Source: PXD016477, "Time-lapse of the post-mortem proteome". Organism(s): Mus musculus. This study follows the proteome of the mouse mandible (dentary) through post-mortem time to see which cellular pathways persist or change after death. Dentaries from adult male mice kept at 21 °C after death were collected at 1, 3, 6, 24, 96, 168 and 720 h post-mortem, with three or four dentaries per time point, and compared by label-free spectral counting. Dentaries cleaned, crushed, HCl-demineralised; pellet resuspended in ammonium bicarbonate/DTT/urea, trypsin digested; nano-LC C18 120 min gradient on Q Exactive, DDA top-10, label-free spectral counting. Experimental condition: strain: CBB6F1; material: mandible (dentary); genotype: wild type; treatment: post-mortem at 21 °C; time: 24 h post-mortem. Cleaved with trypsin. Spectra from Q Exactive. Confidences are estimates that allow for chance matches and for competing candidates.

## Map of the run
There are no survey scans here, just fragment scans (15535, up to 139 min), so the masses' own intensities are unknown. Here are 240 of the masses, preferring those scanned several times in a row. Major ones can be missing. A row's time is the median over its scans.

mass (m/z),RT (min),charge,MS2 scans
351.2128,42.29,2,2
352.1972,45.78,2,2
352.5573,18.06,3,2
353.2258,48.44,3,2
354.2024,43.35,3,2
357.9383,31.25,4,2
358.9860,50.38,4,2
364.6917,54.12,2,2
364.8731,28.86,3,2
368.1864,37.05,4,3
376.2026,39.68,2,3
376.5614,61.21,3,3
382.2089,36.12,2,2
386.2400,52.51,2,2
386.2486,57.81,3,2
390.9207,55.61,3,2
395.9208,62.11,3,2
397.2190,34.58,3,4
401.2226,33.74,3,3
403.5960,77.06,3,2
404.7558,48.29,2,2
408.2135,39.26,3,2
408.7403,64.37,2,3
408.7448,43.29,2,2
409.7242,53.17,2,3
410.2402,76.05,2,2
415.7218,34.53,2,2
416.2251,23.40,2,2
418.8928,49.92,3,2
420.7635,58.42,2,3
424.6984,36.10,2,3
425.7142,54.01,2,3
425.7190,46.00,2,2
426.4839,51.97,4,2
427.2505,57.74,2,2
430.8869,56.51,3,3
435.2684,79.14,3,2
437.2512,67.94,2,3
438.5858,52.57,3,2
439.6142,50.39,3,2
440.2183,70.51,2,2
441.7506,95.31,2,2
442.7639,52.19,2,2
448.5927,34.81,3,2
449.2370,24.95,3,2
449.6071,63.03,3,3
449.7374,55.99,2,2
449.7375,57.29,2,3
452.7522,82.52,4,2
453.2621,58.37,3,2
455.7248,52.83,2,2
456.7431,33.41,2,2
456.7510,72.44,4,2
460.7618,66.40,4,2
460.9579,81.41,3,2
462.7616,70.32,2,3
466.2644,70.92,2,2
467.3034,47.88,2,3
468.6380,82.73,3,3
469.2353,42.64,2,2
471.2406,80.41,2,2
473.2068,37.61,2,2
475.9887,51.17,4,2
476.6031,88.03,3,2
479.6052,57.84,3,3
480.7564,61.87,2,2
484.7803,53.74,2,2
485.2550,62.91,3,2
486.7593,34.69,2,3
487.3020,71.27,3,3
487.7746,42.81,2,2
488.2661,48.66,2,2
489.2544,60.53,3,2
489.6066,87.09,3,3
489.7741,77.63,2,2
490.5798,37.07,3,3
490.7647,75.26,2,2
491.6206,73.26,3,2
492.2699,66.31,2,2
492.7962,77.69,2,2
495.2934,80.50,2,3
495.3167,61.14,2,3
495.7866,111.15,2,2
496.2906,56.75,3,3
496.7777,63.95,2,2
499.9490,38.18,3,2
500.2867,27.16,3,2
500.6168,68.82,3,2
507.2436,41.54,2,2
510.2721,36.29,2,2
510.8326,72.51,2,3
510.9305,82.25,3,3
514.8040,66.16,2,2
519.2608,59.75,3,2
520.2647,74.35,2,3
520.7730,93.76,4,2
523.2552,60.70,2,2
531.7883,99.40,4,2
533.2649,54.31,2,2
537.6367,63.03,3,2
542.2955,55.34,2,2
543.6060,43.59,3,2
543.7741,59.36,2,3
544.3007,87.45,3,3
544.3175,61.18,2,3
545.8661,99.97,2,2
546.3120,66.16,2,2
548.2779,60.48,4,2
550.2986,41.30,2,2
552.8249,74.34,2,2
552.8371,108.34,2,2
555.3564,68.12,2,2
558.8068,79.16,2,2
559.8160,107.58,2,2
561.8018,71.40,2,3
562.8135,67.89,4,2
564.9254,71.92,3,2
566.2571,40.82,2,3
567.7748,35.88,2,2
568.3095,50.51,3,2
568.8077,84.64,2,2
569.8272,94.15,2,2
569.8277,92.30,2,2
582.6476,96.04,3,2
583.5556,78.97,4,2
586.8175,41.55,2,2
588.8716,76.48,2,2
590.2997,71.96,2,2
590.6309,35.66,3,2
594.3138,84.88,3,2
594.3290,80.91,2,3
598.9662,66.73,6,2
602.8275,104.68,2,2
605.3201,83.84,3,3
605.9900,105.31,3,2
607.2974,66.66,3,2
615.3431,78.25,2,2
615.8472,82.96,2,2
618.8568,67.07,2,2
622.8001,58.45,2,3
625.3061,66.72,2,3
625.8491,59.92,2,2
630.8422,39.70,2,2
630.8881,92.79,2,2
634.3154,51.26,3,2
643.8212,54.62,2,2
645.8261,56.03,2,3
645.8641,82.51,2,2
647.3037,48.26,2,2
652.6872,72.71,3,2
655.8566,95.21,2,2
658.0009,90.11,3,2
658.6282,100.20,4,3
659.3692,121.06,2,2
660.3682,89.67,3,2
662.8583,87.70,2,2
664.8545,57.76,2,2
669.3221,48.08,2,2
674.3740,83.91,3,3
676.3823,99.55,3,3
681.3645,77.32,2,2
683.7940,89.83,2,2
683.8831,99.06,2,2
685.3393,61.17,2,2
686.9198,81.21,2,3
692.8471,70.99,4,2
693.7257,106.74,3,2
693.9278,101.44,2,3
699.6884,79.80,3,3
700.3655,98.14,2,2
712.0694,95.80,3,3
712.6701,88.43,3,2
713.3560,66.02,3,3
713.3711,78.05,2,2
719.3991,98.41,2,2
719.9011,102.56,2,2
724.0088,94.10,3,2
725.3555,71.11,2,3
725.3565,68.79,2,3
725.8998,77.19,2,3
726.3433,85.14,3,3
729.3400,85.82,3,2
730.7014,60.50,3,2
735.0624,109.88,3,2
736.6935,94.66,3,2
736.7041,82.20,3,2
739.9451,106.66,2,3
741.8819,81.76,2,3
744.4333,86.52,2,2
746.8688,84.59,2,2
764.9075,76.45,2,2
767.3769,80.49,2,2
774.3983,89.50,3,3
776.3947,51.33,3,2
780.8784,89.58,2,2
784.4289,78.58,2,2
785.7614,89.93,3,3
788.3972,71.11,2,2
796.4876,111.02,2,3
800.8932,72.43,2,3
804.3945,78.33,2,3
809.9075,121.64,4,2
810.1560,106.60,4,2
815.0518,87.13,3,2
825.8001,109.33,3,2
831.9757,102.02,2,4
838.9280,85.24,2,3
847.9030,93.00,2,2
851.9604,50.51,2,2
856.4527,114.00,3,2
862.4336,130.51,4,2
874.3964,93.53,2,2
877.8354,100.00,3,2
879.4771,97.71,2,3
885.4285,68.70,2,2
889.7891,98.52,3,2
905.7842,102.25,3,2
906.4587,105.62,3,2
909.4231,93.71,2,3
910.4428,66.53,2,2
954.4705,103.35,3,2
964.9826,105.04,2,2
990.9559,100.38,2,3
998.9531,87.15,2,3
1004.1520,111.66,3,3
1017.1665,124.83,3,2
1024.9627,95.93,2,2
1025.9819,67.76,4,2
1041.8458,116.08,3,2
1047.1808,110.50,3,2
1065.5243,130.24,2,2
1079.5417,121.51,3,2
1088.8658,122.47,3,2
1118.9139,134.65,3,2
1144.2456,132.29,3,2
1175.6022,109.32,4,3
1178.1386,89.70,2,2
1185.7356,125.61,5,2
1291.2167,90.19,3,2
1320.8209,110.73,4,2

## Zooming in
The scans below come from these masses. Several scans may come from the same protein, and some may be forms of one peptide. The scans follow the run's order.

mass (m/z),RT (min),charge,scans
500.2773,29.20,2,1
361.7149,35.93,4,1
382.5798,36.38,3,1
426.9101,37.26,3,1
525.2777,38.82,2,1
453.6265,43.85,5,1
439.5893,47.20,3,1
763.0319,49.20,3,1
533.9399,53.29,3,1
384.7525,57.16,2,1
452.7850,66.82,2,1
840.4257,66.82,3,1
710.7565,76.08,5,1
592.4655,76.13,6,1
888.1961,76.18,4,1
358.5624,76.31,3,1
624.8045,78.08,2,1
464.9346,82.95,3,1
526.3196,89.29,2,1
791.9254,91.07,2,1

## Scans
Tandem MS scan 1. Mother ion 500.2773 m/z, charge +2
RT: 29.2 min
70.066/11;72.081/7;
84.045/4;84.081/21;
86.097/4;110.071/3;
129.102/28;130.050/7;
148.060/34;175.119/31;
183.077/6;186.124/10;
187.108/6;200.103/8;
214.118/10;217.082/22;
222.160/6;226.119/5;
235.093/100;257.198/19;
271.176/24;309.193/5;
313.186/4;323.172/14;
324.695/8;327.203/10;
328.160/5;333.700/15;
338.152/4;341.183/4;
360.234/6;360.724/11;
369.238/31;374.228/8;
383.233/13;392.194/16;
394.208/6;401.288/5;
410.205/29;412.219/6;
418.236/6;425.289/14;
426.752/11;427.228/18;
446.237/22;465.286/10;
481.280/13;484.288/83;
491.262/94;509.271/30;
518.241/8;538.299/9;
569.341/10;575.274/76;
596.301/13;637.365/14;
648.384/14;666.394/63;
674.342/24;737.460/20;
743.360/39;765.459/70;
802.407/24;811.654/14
Candidates, best first: {"KKPAGPSVSE": 0.99}
Source protein: Histone H1.1 (H1-1, P43275)
Annotated peaks:
mz,ion
235.093,y2
575.274,y6
765.459,b8
666.394,b7
743.360,y8
148.060,y1
509.271,int PAGPSV
410.205,int PAGPS
217.082,y2-H2O
84.081,K-NH3 immonium
257.198,b2
427.228,y9-H2O++
333.700,b7++
648.384,b7-H2O
425.289,b4
323.172,int PAGP
383.233,b8++
426.752,b9++
70.066,P immonium
465.286,b5-NH3
374.228,b8-H2O++
518.241,y5
324.695,b7-H2O++
72.081,V immonium
130.050,y1-H2O
187.108,int SV
418.236,b9-NH3++
226.119,int PAG
341.183,int GPSV
84.045,E-H2O immonium

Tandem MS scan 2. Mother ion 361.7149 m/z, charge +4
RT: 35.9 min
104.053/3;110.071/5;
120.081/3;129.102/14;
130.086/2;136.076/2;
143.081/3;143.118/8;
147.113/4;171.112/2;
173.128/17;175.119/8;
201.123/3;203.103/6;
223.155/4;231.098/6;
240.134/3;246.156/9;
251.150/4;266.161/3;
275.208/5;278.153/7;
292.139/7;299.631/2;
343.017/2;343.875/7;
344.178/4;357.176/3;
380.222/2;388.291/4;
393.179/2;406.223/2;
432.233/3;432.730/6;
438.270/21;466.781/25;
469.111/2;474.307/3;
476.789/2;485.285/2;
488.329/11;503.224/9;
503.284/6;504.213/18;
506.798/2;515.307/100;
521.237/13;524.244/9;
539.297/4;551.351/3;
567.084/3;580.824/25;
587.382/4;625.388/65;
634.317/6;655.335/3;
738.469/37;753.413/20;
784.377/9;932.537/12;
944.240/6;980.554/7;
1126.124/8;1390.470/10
Candidates, best first: {"IGIMPGHIHKKGR": 0.99}
Source protein: Succinate--CoA ligase [ADP/GDP-forming] subunit alpha, mitochondrial (Suclg1, Q9WUM5)
Annotated peaks:
mz,ion
515.307,y9++
625.388,y5
738.469,y6
580.824,y10++
466.781,y8++
438.270,y7++
932.537,y8
488.329,y4
175.119,y1
143.118,a2
292.139,int PGH
343.875,y9+++
110.071,H immonium
251.150,int HI
223.155,int HI-CO
104.053,M immonium
266.161,int HK
506.798,y9-NH3++
171.112,b2

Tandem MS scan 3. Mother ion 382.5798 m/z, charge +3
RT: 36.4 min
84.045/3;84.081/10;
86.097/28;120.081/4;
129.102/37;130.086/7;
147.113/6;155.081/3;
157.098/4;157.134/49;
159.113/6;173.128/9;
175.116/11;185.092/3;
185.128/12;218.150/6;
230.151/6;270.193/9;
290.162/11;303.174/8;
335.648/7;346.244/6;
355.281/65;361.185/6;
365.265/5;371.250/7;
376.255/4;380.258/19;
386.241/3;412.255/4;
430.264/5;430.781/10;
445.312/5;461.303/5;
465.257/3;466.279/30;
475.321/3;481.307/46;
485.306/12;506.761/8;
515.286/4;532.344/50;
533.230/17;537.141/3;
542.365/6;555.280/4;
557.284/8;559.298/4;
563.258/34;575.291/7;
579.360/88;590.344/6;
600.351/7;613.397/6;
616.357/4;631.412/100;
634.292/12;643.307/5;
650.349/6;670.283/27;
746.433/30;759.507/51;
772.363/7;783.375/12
Candidates, best first: {"AITTKVSVKAK": 0.99}
Source protein: Histone H1.1 (H1-1, P43275)
Annotated peaks:
mz,ion
631.412,y6
759.507,y7
532.344,y5
157.134,a2
481.307,y9++
129.102,y1-H2O
86.097,L/I immonium
380.258,y7++
185.128,b2
430.781,y8++
84.081,K-NH3 immonium
371.250,y7-H2O++
130.086,y1-NH3
613.397,y6-H2O
230.151,int TK
147.113,y1
346.244,y3
218.150,y2
445.312,y4
430.264,int TTKV
386.241,int SVKA

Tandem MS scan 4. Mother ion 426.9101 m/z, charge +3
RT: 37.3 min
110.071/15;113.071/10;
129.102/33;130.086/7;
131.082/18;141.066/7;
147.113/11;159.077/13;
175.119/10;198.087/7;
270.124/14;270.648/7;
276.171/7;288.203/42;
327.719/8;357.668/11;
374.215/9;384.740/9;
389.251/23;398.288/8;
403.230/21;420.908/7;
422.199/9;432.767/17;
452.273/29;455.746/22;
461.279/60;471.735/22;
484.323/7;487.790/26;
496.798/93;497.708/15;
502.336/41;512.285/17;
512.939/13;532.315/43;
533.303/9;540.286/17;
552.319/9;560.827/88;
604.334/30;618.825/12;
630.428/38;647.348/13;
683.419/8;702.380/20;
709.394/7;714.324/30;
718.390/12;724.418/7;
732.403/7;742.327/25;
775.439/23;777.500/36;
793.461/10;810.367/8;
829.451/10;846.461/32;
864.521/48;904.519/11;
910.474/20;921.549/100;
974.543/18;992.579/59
Candidates, best first: {"GTGAAGSFKLNKK": 0.99}
Source protein: Histone H1.1 (H1-1, P43275)
Annotated peaks:
mz,ion
921.549,y8
496.798,y9++
560.827,y11++
461.279,y8++
992.579,y9
864.521,y7
532.315,y10++
502.336,y4
630.428,y5
777.500,y6
129.102,y1-H2O
452.273,y8-H2O++
487.790,y9-H2O++
389.251,y3
131.082,a2
432.767,y7++
159.077,b2
904.519,y8-NH3
147.113,y1
552.319,y11-NH3++
420.908,precursor-H2O+++
276.171,int FK
484.323,y4-H2O
198.087,b3-H2O
130.086,y1-NH3
141.066,b2-H2O

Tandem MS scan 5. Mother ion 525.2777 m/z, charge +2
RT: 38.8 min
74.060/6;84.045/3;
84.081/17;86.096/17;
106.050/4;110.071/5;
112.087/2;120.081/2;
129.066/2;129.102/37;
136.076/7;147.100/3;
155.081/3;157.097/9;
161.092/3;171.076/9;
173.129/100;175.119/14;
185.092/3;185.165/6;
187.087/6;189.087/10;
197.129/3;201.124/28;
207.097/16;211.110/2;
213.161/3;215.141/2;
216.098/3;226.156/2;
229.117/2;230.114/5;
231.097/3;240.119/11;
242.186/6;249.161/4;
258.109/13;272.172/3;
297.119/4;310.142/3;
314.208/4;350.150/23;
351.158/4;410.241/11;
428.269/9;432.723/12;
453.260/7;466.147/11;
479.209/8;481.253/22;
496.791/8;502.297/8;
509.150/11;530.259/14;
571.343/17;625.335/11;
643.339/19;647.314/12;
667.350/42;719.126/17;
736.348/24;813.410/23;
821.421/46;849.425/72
Candidates, best first: {"SILKEQGSTS": 0.95}
Source protein: Keratin, type I cytoskeletal 16 (Krt16, Q9Z2K1) (or a close relative), a common contaminant
Annotated peaks:
mz,ion
173.129,a2
849.425,y8
201.124,b2
736.348,y7
571.343,b5
84.081,K-NH3 immonium
86.096,L/I immonium
207.097,y2
189.087,y2-H2O
479.209,y5
74.060,T immonium
106.050,y1
314.208,b3
84.045,E-H2O immonium

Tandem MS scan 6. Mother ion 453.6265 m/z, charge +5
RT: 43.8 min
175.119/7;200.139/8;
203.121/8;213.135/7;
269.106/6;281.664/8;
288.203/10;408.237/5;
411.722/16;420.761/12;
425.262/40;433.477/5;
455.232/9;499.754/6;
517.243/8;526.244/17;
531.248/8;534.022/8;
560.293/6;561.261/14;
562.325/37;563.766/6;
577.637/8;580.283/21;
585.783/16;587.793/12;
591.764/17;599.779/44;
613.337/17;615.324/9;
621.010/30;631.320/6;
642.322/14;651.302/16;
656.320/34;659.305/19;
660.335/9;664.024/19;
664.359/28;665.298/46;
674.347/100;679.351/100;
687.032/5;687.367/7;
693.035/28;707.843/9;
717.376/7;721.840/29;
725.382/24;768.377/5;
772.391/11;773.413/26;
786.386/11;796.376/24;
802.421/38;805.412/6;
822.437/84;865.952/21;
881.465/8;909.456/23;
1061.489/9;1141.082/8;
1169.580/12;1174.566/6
Candidates, best first: {"MHAGHHERPEFIPYHHLR": 0.99}
Source protein: Cytochrome c oxidase subunit 6A2, mitochondrial (Cox6a2, P43023)
Annotated peaks:
mz,ion
822.437,y6
665.298,b11++
425.262,y3
562.325,y4
721.840,b12++
725.382,y5
865.952,y13++
591.764,b10++
411.722,y6++
642.322,y15+++
288.203,y2
577.637,y13+++
281.664,y4++
213.135,y3++
175.119,y1
805.412,y6-NH3
269.106,b2
408.237,y3-NH3

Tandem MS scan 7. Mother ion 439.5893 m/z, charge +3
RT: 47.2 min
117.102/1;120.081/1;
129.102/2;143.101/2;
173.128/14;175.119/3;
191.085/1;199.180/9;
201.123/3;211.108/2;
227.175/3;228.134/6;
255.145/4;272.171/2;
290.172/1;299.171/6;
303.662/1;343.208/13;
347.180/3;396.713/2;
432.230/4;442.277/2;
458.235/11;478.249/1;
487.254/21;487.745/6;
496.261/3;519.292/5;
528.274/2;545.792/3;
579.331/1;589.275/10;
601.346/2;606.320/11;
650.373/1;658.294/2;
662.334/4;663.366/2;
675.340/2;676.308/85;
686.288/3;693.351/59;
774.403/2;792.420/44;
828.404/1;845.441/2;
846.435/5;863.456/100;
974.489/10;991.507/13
Candidates, best first: {"LIVQAVSSSKER": 0.99}
Source protein: Histone H1.1 (H1-1, P43275)
Annotated peaks:
mz,ion
863.456,y8
693.351,y6
792.420,y7
487.254,y9-H2O++
991.507,y9
606.320,y5
974.489,y9-NH3
199.180,a2
487.745,y9-NH3++
299.171,int VQA
228.134,int VQ
846.435,y8-NH3
519.292,y4
432.230,y8++
347.180,y6++
496.261,y9++
545.792,y10++
175.119,y1
227.175,b2
675.340,y6-H2O
396.713,y7++
774.403,y7-H2O
845.441,y8-H2O
303.662,y5++

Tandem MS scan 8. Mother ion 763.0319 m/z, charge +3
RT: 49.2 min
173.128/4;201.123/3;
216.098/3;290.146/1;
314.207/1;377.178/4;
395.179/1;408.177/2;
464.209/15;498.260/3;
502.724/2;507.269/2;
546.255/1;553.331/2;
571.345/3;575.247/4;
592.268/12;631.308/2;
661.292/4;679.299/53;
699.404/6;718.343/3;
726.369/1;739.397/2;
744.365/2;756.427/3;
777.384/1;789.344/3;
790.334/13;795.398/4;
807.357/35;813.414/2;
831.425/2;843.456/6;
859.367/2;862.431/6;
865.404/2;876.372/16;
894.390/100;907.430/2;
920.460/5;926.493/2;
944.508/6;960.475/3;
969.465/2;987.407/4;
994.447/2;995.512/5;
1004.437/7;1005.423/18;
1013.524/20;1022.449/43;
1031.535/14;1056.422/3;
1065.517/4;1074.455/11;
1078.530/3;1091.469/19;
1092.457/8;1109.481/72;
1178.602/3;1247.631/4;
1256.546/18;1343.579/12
Compared with scan 5, this peptide measures about 1237.53 Da heavier. The peaks in common include scan 5's b2, b3 and b5. Shifted by that mass: that scan's y1 to 1343.579 (y12 here).
Candidates, best first: {"SILKEQGSTSFSQSQSQSSRD": 0.99}
Source protein: Keratin, type I cytoskeletal 16 (Krt16, Q9Z2K1) (or a close relative), a common contaminant
Annotated peaks:
mz,ion
894.390,y8
1109.481,y10
679.299,y6
1022.449,y9
807.357,y7
1013.524,b10-H2O
1091.469,y10-H2O
1005.423,y9-NH3
1256.546,y11
876.372,y8-H2O
464.209,y4
1031.535,b10
790.334,y7-NH3
1343.579,y12
592.268,y5
1092.457,y10-NH3
1004.437,y9-H2O
944.508,b9
843.456,b8
699.404,b6
173.128,a2
1247.631,b12-H2O
575.247,y5-NH3
377.178,y3
661.292,y6-H2O
756.427,b7
789.344,y7-H2O
571.345,b5
201.123,b2
1178.602,b11
216.098,int SQ
926.493,b9-H2O
507.269,b10-H2O++
502.724,y9-H2O++
553.331,b5-H2O
739.397,b7-NH3
290.146,y2
395.179,y7-H2O++
314.207,b3

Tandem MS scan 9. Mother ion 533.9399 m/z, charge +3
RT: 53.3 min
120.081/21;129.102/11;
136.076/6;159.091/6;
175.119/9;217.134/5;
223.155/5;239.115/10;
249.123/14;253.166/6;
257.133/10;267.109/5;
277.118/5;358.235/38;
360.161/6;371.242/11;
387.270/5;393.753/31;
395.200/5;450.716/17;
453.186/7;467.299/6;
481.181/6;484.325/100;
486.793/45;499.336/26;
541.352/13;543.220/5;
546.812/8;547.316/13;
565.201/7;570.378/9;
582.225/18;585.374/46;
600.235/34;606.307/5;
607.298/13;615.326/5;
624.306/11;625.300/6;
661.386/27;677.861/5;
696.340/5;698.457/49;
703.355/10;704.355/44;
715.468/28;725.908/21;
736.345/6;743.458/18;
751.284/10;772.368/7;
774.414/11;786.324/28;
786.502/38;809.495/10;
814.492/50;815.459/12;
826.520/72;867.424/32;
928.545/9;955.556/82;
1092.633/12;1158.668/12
Candidates, best first: {"IRTKPFAWGDGNHT": 0.99}
Source protein: Cytochrome c oxidase subunit 6A2, mitochondrial (Cox6a2, P43023)
Annotated peaks:
mz,ion
814.492,b7
786.502,a7
600.235,y6
786.324,y7
715.468,a6
499.336,b4
120.081,F immonium
743.458,b6
582.225,y6-H2O
371.242,b3
239.115,y2-H2O
159.091,W immonium
253.166,b2-NH3
615.326,b11++
543.220,y5

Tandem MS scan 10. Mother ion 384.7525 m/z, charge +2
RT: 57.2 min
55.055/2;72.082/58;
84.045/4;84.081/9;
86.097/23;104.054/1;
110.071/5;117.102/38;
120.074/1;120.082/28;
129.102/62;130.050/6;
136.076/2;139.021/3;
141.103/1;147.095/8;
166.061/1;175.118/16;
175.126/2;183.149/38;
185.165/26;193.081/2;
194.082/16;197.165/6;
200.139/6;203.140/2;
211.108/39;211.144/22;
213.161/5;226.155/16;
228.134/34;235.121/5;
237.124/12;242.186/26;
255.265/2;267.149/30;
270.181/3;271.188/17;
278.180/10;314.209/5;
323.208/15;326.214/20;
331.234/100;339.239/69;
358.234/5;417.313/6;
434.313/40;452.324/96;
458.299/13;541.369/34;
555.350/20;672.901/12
Candidates, best first: {"VQPIKLA": 0.70}
Source protein: Small ribosomal subunit protein eS28 (Rps28, P62858), if the peptide is right
Annotated peaks:
mz,ion
331.234,y3
452.324,int PIKL
339.239,int PIK
72.082,V immonium
211.108,b2-NH3
541.369,y5
228.134,b2
86.097,L/I immonium
271.188,y5++
84.081,K-NH3 immonium
200.139,a2
314.209,y3-NH3
84.045,Q-NH3 immonium
203.140,y2

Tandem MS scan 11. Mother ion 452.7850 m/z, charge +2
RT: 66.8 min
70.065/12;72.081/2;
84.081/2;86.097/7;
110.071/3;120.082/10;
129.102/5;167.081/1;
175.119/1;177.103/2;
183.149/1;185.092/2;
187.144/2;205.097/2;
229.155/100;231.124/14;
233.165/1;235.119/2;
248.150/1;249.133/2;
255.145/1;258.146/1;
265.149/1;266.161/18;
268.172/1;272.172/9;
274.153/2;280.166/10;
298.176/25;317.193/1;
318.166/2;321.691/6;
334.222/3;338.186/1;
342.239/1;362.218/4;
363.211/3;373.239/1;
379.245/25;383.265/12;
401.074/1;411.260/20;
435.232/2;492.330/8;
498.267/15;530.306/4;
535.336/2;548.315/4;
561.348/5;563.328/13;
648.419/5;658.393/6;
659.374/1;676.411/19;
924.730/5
Candidates, best first: {"KHPSLIPL": 0.90}
Source protein: Cytochrome c oxidase subunit NDUFA4 (Ndufa4, Q62425)
Annotated peaks:
mz,ion
229.155,y2
298.176,int PSL
411.260,int PSLI
676.411,b6
266.161,b2
563.328,b5
70.065,P immonium
280.166,int PSL-H2O
86.097,L/I immonium
648.419,a6
110.071,H immonium
363.211,b3
235.119,int HP
535.336,a5
185.092,int PS
435.232,int HPSL
84.081,K-NH3 immonium
249.133,b2-NH3
167.081,int PS-H2O
342.239,y3
248.150,b2-H2O

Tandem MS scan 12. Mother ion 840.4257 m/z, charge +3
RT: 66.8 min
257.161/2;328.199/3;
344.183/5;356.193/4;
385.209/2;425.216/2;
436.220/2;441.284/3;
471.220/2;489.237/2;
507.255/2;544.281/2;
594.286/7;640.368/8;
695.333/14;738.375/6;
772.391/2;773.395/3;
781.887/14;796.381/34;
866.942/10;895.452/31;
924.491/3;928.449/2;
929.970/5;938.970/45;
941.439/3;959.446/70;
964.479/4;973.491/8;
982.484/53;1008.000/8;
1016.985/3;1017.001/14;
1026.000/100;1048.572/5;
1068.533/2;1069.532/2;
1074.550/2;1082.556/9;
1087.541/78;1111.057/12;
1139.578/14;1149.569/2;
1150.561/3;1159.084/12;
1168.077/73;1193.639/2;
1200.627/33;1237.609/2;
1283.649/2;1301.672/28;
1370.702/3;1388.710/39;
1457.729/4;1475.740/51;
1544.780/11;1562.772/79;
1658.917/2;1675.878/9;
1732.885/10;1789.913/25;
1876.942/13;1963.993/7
Candidates, best first: {"AIGGGLSSSGGLSSSTIKYTTSASSSR": 0.99}
Source protein: Keratin, type II cytoskeletal 6B (Krt6b, Q9Z331) (or a close relative), a common contaminant
Annotated peaks:
mz,ion
1026.000,y21++
1562.772,y15
1087.541,y10
1168.077,y25++
959.446,y9
982.484,y20++
1475.740,y14
938.970,y19++
1388.710,y13
796.381,y8
1200.627,y11
895.452,y18++
1301.672,y12
1789.913,y18
695.333,y7
781.887,y15++
1139.578,y24++
1876.942,y19
1111.057,y23++
1159.084,y25-H2O++
1544.780,y15-H2O
866.942,y17++
1732.885,y17
1082.556,y22++
973.491,y20-H2O++
594.286,y6
738.375,y14++
929.970,y19-H2O++
1457.729,y14-H2O
356.193,b5
328.199,a5
1370.702,y13-H2O
941.439,y9-H2O
1016.985,y21-H2O++
1069.532,y10-H2O
507.255,y5
544.281,y10++
1283.649,y12-H2O
436.220,y4
471.220,y9-H2O++
489.237,y5-H2O

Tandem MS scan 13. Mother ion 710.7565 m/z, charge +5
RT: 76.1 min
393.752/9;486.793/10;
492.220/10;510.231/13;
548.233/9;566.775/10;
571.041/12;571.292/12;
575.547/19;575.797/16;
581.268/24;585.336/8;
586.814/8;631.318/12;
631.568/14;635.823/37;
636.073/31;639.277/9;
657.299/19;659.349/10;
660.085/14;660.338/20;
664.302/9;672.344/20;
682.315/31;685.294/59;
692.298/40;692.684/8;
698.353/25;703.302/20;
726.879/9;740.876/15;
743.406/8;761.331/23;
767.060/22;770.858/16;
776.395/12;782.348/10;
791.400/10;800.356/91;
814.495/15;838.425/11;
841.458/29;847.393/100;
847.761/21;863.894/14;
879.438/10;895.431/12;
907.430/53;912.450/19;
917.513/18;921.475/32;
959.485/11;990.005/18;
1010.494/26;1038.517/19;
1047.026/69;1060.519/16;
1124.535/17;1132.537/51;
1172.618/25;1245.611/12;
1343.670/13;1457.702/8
Candidates, best first: {"IRTKPFAWGDGNHTLFHNPHVNPLPTGYEHP": 0.90}
Source protein: Cytochrome c oxidase subunit 6A2, mitochondrial (Cox6a2, P43023)
Annotated peaks:
mz,ion
800.356,y7
1047.026,b18++
685.294,y6-H2O
921.475,b16++
1010.494,y9
1172.618,b10
698.353,b18+++
672.344,b12++
660.338,b17+++
703.302,y6
1038.517,b18-NH3++
990.005,b17++
1124.535,y10
1060.519,y28+++
740.876,b13++
814.495,b7
776.395,b20+++
895.431,y8-H2O
782.348,y7-H2O
791.400,b14++
548.233,int PTGYE
586.814,b10++
1457.702,y13

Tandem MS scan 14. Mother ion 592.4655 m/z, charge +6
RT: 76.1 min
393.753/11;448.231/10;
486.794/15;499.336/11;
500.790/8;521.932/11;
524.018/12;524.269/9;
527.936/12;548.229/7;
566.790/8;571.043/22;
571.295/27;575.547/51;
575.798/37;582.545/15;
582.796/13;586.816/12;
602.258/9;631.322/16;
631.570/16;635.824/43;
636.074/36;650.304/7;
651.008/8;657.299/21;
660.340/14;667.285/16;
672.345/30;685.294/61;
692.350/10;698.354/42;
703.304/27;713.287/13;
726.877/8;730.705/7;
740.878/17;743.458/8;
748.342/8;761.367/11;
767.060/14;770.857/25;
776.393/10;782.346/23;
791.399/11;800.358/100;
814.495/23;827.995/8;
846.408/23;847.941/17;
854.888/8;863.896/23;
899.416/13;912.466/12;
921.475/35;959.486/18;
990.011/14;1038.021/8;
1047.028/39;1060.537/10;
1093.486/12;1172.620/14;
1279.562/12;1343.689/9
Same neutral mass as scan 13, in a different charge state and at about the same time. The peaks in common include scan 13's b16++, b17++, b17+++, b18++, b18+++, b20+++, y6 and y7.
Candidates, best first: {"IRTKPFAWGDGNHTLFHNPHVNPLPTGYEHP": 0.99}
Source protein: Cytochrome c oxidase subunit 6A2, mitochondrial (Cox6a2, P43023)
Annotated peaks:
mz,ion
800.358,y7
685.294,y6-H2O
698.354,b18+++
1047.028,b18++
921.475,b16++
672.345,b12++
703.304,y6
782.346,y7-H2O
846.408,y15-NH3++
814.495,b7
847.941,b15++
740.878,b13++
660.340,b17+++
1172.620,b10
990.011,b17++
586.816,b10++
527.936,b14+++
912.466,b16-H2O++
791.399,b14++
499.336,b4
776.393,b20+++
448.231,int NPHV
602.258,y5
1343.689,b12
500.790,b8++
743.458,b6
1038.021,b18-H2O++
730.705,b19+++

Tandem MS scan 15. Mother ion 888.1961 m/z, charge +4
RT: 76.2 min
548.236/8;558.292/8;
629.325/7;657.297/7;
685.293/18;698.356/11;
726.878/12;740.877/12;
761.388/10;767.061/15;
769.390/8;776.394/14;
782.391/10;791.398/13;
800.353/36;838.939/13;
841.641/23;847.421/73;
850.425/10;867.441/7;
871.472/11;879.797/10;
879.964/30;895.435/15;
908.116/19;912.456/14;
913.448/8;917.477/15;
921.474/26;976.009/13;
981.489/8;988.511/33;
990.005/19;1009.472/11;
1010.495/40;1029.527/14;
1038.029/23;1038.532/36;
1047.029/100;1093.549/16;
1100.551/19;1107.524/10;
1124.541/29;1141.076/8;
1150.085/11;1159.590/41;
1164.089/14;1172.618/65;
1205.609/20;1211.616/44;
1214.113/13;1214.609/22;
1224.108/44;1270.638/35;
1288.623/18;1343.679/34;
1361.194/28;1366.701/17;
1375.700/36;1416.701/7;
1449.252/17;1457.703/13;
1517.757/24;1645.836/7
Same neutral mass as scan 14, at another charge and at about the same time. Shared peaks include scan 14's b13++, b14++, b16++, b17++, b18++, b18+++, b20+++ and y7.
Candidates, best first: {"IRTKPFAWGDGNHTLFHNPHVNPLPTGYEHP": 0.90}
Source protein: Cytochrome c oxidase subunit 6A2, mitochondrial (Cox6a2, P43023)
Annotated peaks:
mz,ion
1047.029,b18++
847.421,b22+++
1172.618,b10
1211.616,b11-H2O
1010.495,y9
1038.532,b18-NH3++
800.353,y7
1375.700,b24++
1270.638,b22++
1343.679,b12
1124.541,y10
921.474,b16++
1038.029,b18-H2O++
1205.609,y11-H2O
990.005,b17++
685.293,y6-H2O
1366.701,b24-H2O++
917.477,b24+++
895.435,y8-H2O
1164.089,b20++
912.456,b16-H2O++
776.394,b20+++
1457.703,y13
791.398,b14++
838.939,b15-H2O++
740.877,b13++
698.356,b18+++
1107.524,y10-NH3
782.391,b14-H2O++
981.489,b17-NH3++
913.448,y8
548.236,int PTGYE
629.325,int PLPTGY

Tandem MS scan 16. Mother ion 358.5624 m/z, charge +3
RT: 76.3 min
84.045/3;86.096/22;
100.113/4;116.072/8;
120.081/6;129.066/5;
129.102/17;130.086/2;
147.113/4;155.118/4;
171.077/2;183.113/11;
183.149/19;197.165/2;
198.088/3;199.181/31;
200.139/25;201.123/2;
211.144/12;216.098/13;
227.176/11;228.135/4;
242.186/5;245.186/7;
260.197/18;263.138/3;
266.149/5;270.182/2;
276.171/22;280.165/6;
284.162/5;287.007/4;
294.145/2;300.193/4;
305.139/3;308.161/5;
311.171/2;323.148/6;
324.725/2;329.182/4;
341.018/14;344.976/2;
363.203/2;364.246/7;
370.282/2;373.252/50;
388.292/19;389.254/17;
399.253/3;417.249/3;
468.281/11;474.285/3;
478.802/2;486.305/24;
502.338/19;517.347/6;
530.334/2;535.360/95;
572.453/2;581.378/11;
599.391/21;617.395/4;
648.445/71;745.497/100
Candidates, best first: {"TNLPIFKLK": 0.99}
Source protein: Sorting nexin-3 (Snx3, O70492) (or a close relative)
Annotated peaks:
mz,ion
745.497,y6
535.360,y4
648.445,y5
373.252,y6++
200.139,int NL-CO
486.305,int PIFK
276.171,int FK
86.096,L/I immonium
599.391,int PIFKL
388.292,y3
183.149,int LP-CO
502.338,int IFKL
260.197,y2
389.254,int IFK
129.102,y1-H2O
216.098,b2
211.144,int LP
120.081,F immonium
517.347,y4-H2O
242.186,y2-H2O
147.113,y1
329.182,b3
228.135,int NL
198.088,b2-H2O
130.086,y1-NH3
370.282,y3-H2O
311.171,b3-H2O
324.725,y5++

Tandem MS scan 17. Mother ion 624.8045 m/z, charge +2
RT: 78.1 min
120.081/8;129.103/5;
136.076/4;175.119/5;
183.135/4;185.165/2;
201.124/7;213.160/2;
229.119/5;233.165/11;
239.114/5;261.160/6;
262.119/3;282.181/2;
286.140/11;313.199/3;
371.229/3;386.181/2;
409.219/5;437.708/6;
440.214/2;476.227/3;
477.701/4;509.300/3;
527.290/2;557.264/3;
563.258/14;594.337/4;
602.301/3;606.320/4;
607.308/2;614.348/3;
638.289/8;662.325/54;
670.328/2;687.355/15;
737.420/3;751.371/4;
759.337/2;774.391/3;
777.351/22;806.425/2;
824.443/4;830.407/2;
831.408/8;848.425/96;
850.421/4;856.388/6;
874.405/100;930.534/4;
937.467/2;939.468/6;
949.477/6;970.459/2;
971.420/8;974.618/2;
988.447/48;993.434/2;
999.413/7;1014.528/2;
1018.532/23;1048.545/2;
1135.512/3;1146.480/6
Candidates, best first: {"LFNPDVSWDR": 0.99}
Source protein: Cytochrome c oxidase subunit NDUFA4 (Ndufa4, Q62425)
Annotated peaks:
mz,ion
874.405,y7
662.325,y5
988.447,y8
777.351,y6
563.258,y4
233.165,a2
120.081,F immonium
971.420,y8-NH3
437.708,y7++
856.388,y7-H2O
261.160,b2
175.119,y1
476.227,y3
1135.512,y9
262.119,int FN
759.337,y6-H2O

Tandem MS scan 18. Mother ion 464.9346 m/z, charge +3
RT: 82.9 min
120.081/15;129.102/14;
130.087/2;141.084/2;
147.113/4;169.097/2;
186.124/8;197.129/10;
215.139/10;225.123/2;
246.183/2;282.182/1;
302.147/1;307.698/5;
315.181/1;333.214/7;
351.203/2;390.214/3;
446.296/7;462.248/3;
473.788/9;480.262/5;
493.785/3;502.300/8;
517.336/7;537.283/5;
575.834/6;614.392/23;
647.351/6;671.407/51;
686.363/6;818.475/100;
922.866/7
Candidates, best first: {"ELFGKFGPALSVK": 0.99}
Source protein: Polyadenylate-binding protein 1 (Pabpc1, P29341)
Annotated peaks:
mz,ion
818.475,y8
671.407,y7
614.392,y6
120.081,F immonium
129.102,y1-H2O
215.139,a2
473.788,y9++
186.124,int GK
502.300,y10++
517.336,y5
333.214,y3
446.296,y4
575.834,y11++
307.698,y6++
480.262,int FGKF
147.113,y1
390.214,int GKFG
493.785,y10-NH3++
130.087,y1-NH3
169.097,int PA
246.183,y2
225.123,b2-H2O
282.182,int PAL

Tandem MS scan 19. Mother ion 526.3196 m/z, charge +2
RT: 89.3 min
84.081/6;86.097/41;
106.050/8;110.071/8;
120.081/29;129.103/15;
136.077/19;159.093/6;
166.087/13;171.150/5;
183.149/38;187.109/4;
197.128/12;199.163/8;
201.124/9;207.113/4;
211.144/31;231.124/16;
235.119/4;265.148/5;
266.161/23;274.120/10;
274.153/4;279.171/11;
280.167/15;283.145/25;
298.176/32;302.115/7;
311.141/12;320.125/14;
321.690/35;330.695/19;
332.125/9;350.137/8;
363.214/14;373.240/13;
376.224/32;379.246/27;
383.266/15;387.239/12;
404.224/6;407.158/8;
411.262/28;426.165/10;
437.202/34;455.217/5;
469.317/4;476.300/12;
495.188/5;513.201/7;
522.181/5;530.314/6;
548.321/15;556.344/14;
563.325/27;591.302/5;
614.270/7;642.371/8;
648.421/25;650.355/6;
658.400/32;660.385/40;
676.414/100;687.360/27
Compared with scan 11, the neutral mass is about 147.07 Da heavier. Recurring here: that scan's b2, b3, b5 and b6. Moved by the same mass: scan 11's y2 to 376.224 (y3 here).
Candidates, best first: {"KHPSLIPLF": 0.99}
Source protein: Cytochrome c oxidase subunit NDUFA4 (Ndufa4, Q62425)
Annotated peaks:
mz,ion
676.414,b6
86.097,L/I immonium
298.176,int PSL
376.224,y3
658.400,b6-H2O
120.081,F immonium
411.262,int PSLI
563.325,b5
648.421,a6
266.161,b2
280.167,int PSL-H2O
363.214,b3
166.087,y1
387.239,b7++
279.171,y2
110.071,H immonium
84.081,K-NH3 immonium

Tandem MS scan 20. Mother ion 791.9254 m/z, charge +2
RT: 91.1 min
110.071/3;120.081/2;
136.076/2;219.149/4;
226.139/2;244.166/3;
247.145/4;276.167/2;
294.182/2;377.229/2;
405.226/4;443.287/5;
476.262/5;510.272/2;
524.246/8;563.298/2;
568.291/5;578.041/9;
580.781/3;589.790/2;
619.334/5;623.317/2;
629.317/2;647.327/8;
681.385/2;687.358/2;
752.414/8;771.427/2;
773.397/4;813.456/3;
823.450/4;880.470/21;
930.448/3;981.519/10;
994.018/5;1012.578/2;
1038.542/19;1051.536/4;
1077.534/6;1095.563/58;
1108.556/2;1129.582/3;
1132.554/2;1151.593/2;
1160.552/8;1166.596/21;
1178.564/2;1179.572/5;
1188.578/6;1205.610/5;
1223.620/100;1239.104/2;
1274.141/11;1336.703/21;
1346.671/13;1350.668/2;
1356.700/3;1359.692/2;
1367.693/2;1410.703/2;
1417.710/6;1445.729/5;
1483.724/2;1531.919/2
Candidates, best first: {"VFIGAGGTGAALYVMR": 0.99}
Source protein: Cytochrome c oxidase subunit NDUFA4 (Ndufa4, Q62425)
Annotated peaks:
mz,ion
1223.620,y13
1095.563,y11
1166.596,y12
880.470,y8
1336.703,y14
1038.542,y10
981.519,y9
752.414,y6
568.291,y4
1205.610,y13-H2O
405.226,y3
219.149,a2
247.145,b2
823.450,y7
120.081,F immonium
136.076,Y immonium

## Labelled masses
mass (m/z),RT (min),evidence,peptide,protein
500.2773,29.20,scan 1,KKPAGPSVSE,H1-1
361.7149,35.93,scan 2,IGIMPGHIHKKGR,Suclg1
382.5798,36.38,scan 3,AITTKVSVKAK,H1-1
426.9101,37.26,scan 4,GTGAAGSFKLNKK,H1-1
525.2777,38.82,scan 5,SILKEQGSTS,"Krt16 (or a close relative), a contaminant"
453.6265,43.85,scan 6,MHAGHHERPEFIPYHHLR,Cox6a2
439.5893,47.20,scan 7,LIVQAVSSSKER,H1-1
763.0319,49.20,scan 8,SILKEQGSTSFSQSQSQSSRD,"Krt16 (or a close relative), a contaminant"
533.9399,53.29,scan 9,IRTKPFAWGDGNHT,Cox6a2
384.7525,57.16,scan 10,VQPIKLA (uncertain),"Rps28, if the peptide is right"
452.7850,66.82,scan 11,KHPSLIPL,Ndufa4
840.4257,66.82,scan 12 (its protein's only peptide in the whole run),AIGGGLSSSGGLSSSTIKYTTSASSSR,"Krt6b (or a close relative), a contaminant (rests on one peptide)"
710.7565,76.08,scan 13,IRTKPFAWGDGNHTLFHNPHVNPLPTGYEHP,Cox6a2
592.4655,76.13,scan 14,IRTKPFAWGDGNHTLFHNPHVNPLPTGYEHP,Cox6a2
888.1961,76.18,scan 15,IRTKPFAWGDGNHTLFHNPHVNPLPTGYEHP,Cox6a2
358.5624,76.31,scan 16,TNLPIFKLK,Snx3 (or a close relative)
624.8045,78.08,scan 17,LFNPDVSWDR,Ndufa4
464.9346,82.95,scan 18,ELFGKFGPALSVK,Pabpc1
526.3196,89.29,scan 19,KHPSLIPLF,Ndufa4
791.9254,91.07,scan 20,VFIGAGGTGAALYVMR,Ndufa4

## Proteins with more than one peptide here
- Scans 1, 3, 4 and 7: 4 peptides of Histone H1.1 (H1-1, P43275). These scans cover residues 35-56, 100-112 and 117-127 of its 213 residues.
- Scans 5 and 8: 2 peptides of Keratin, type I cytoskeletal 16 (Krt16, Q9Z2K1), a common contaminant. These scans cover residues 449-469 of its 469 residues.
- Scans 6, 9, 13, 14 and 15: 3 peptides of Cytochrome c oxidase subunit 6A2, mitochondrial (Cox6a2, P43023). These scans cover residues 49-97 of its 97 residues.
- Scans 11, 17, 19 and 20: 4 peptides of Cytochrome c oxidase subunit NDUFA4 (Ndufa4, Q62425). These scans cover residues 11-35 and 38-47 of its 82 residues.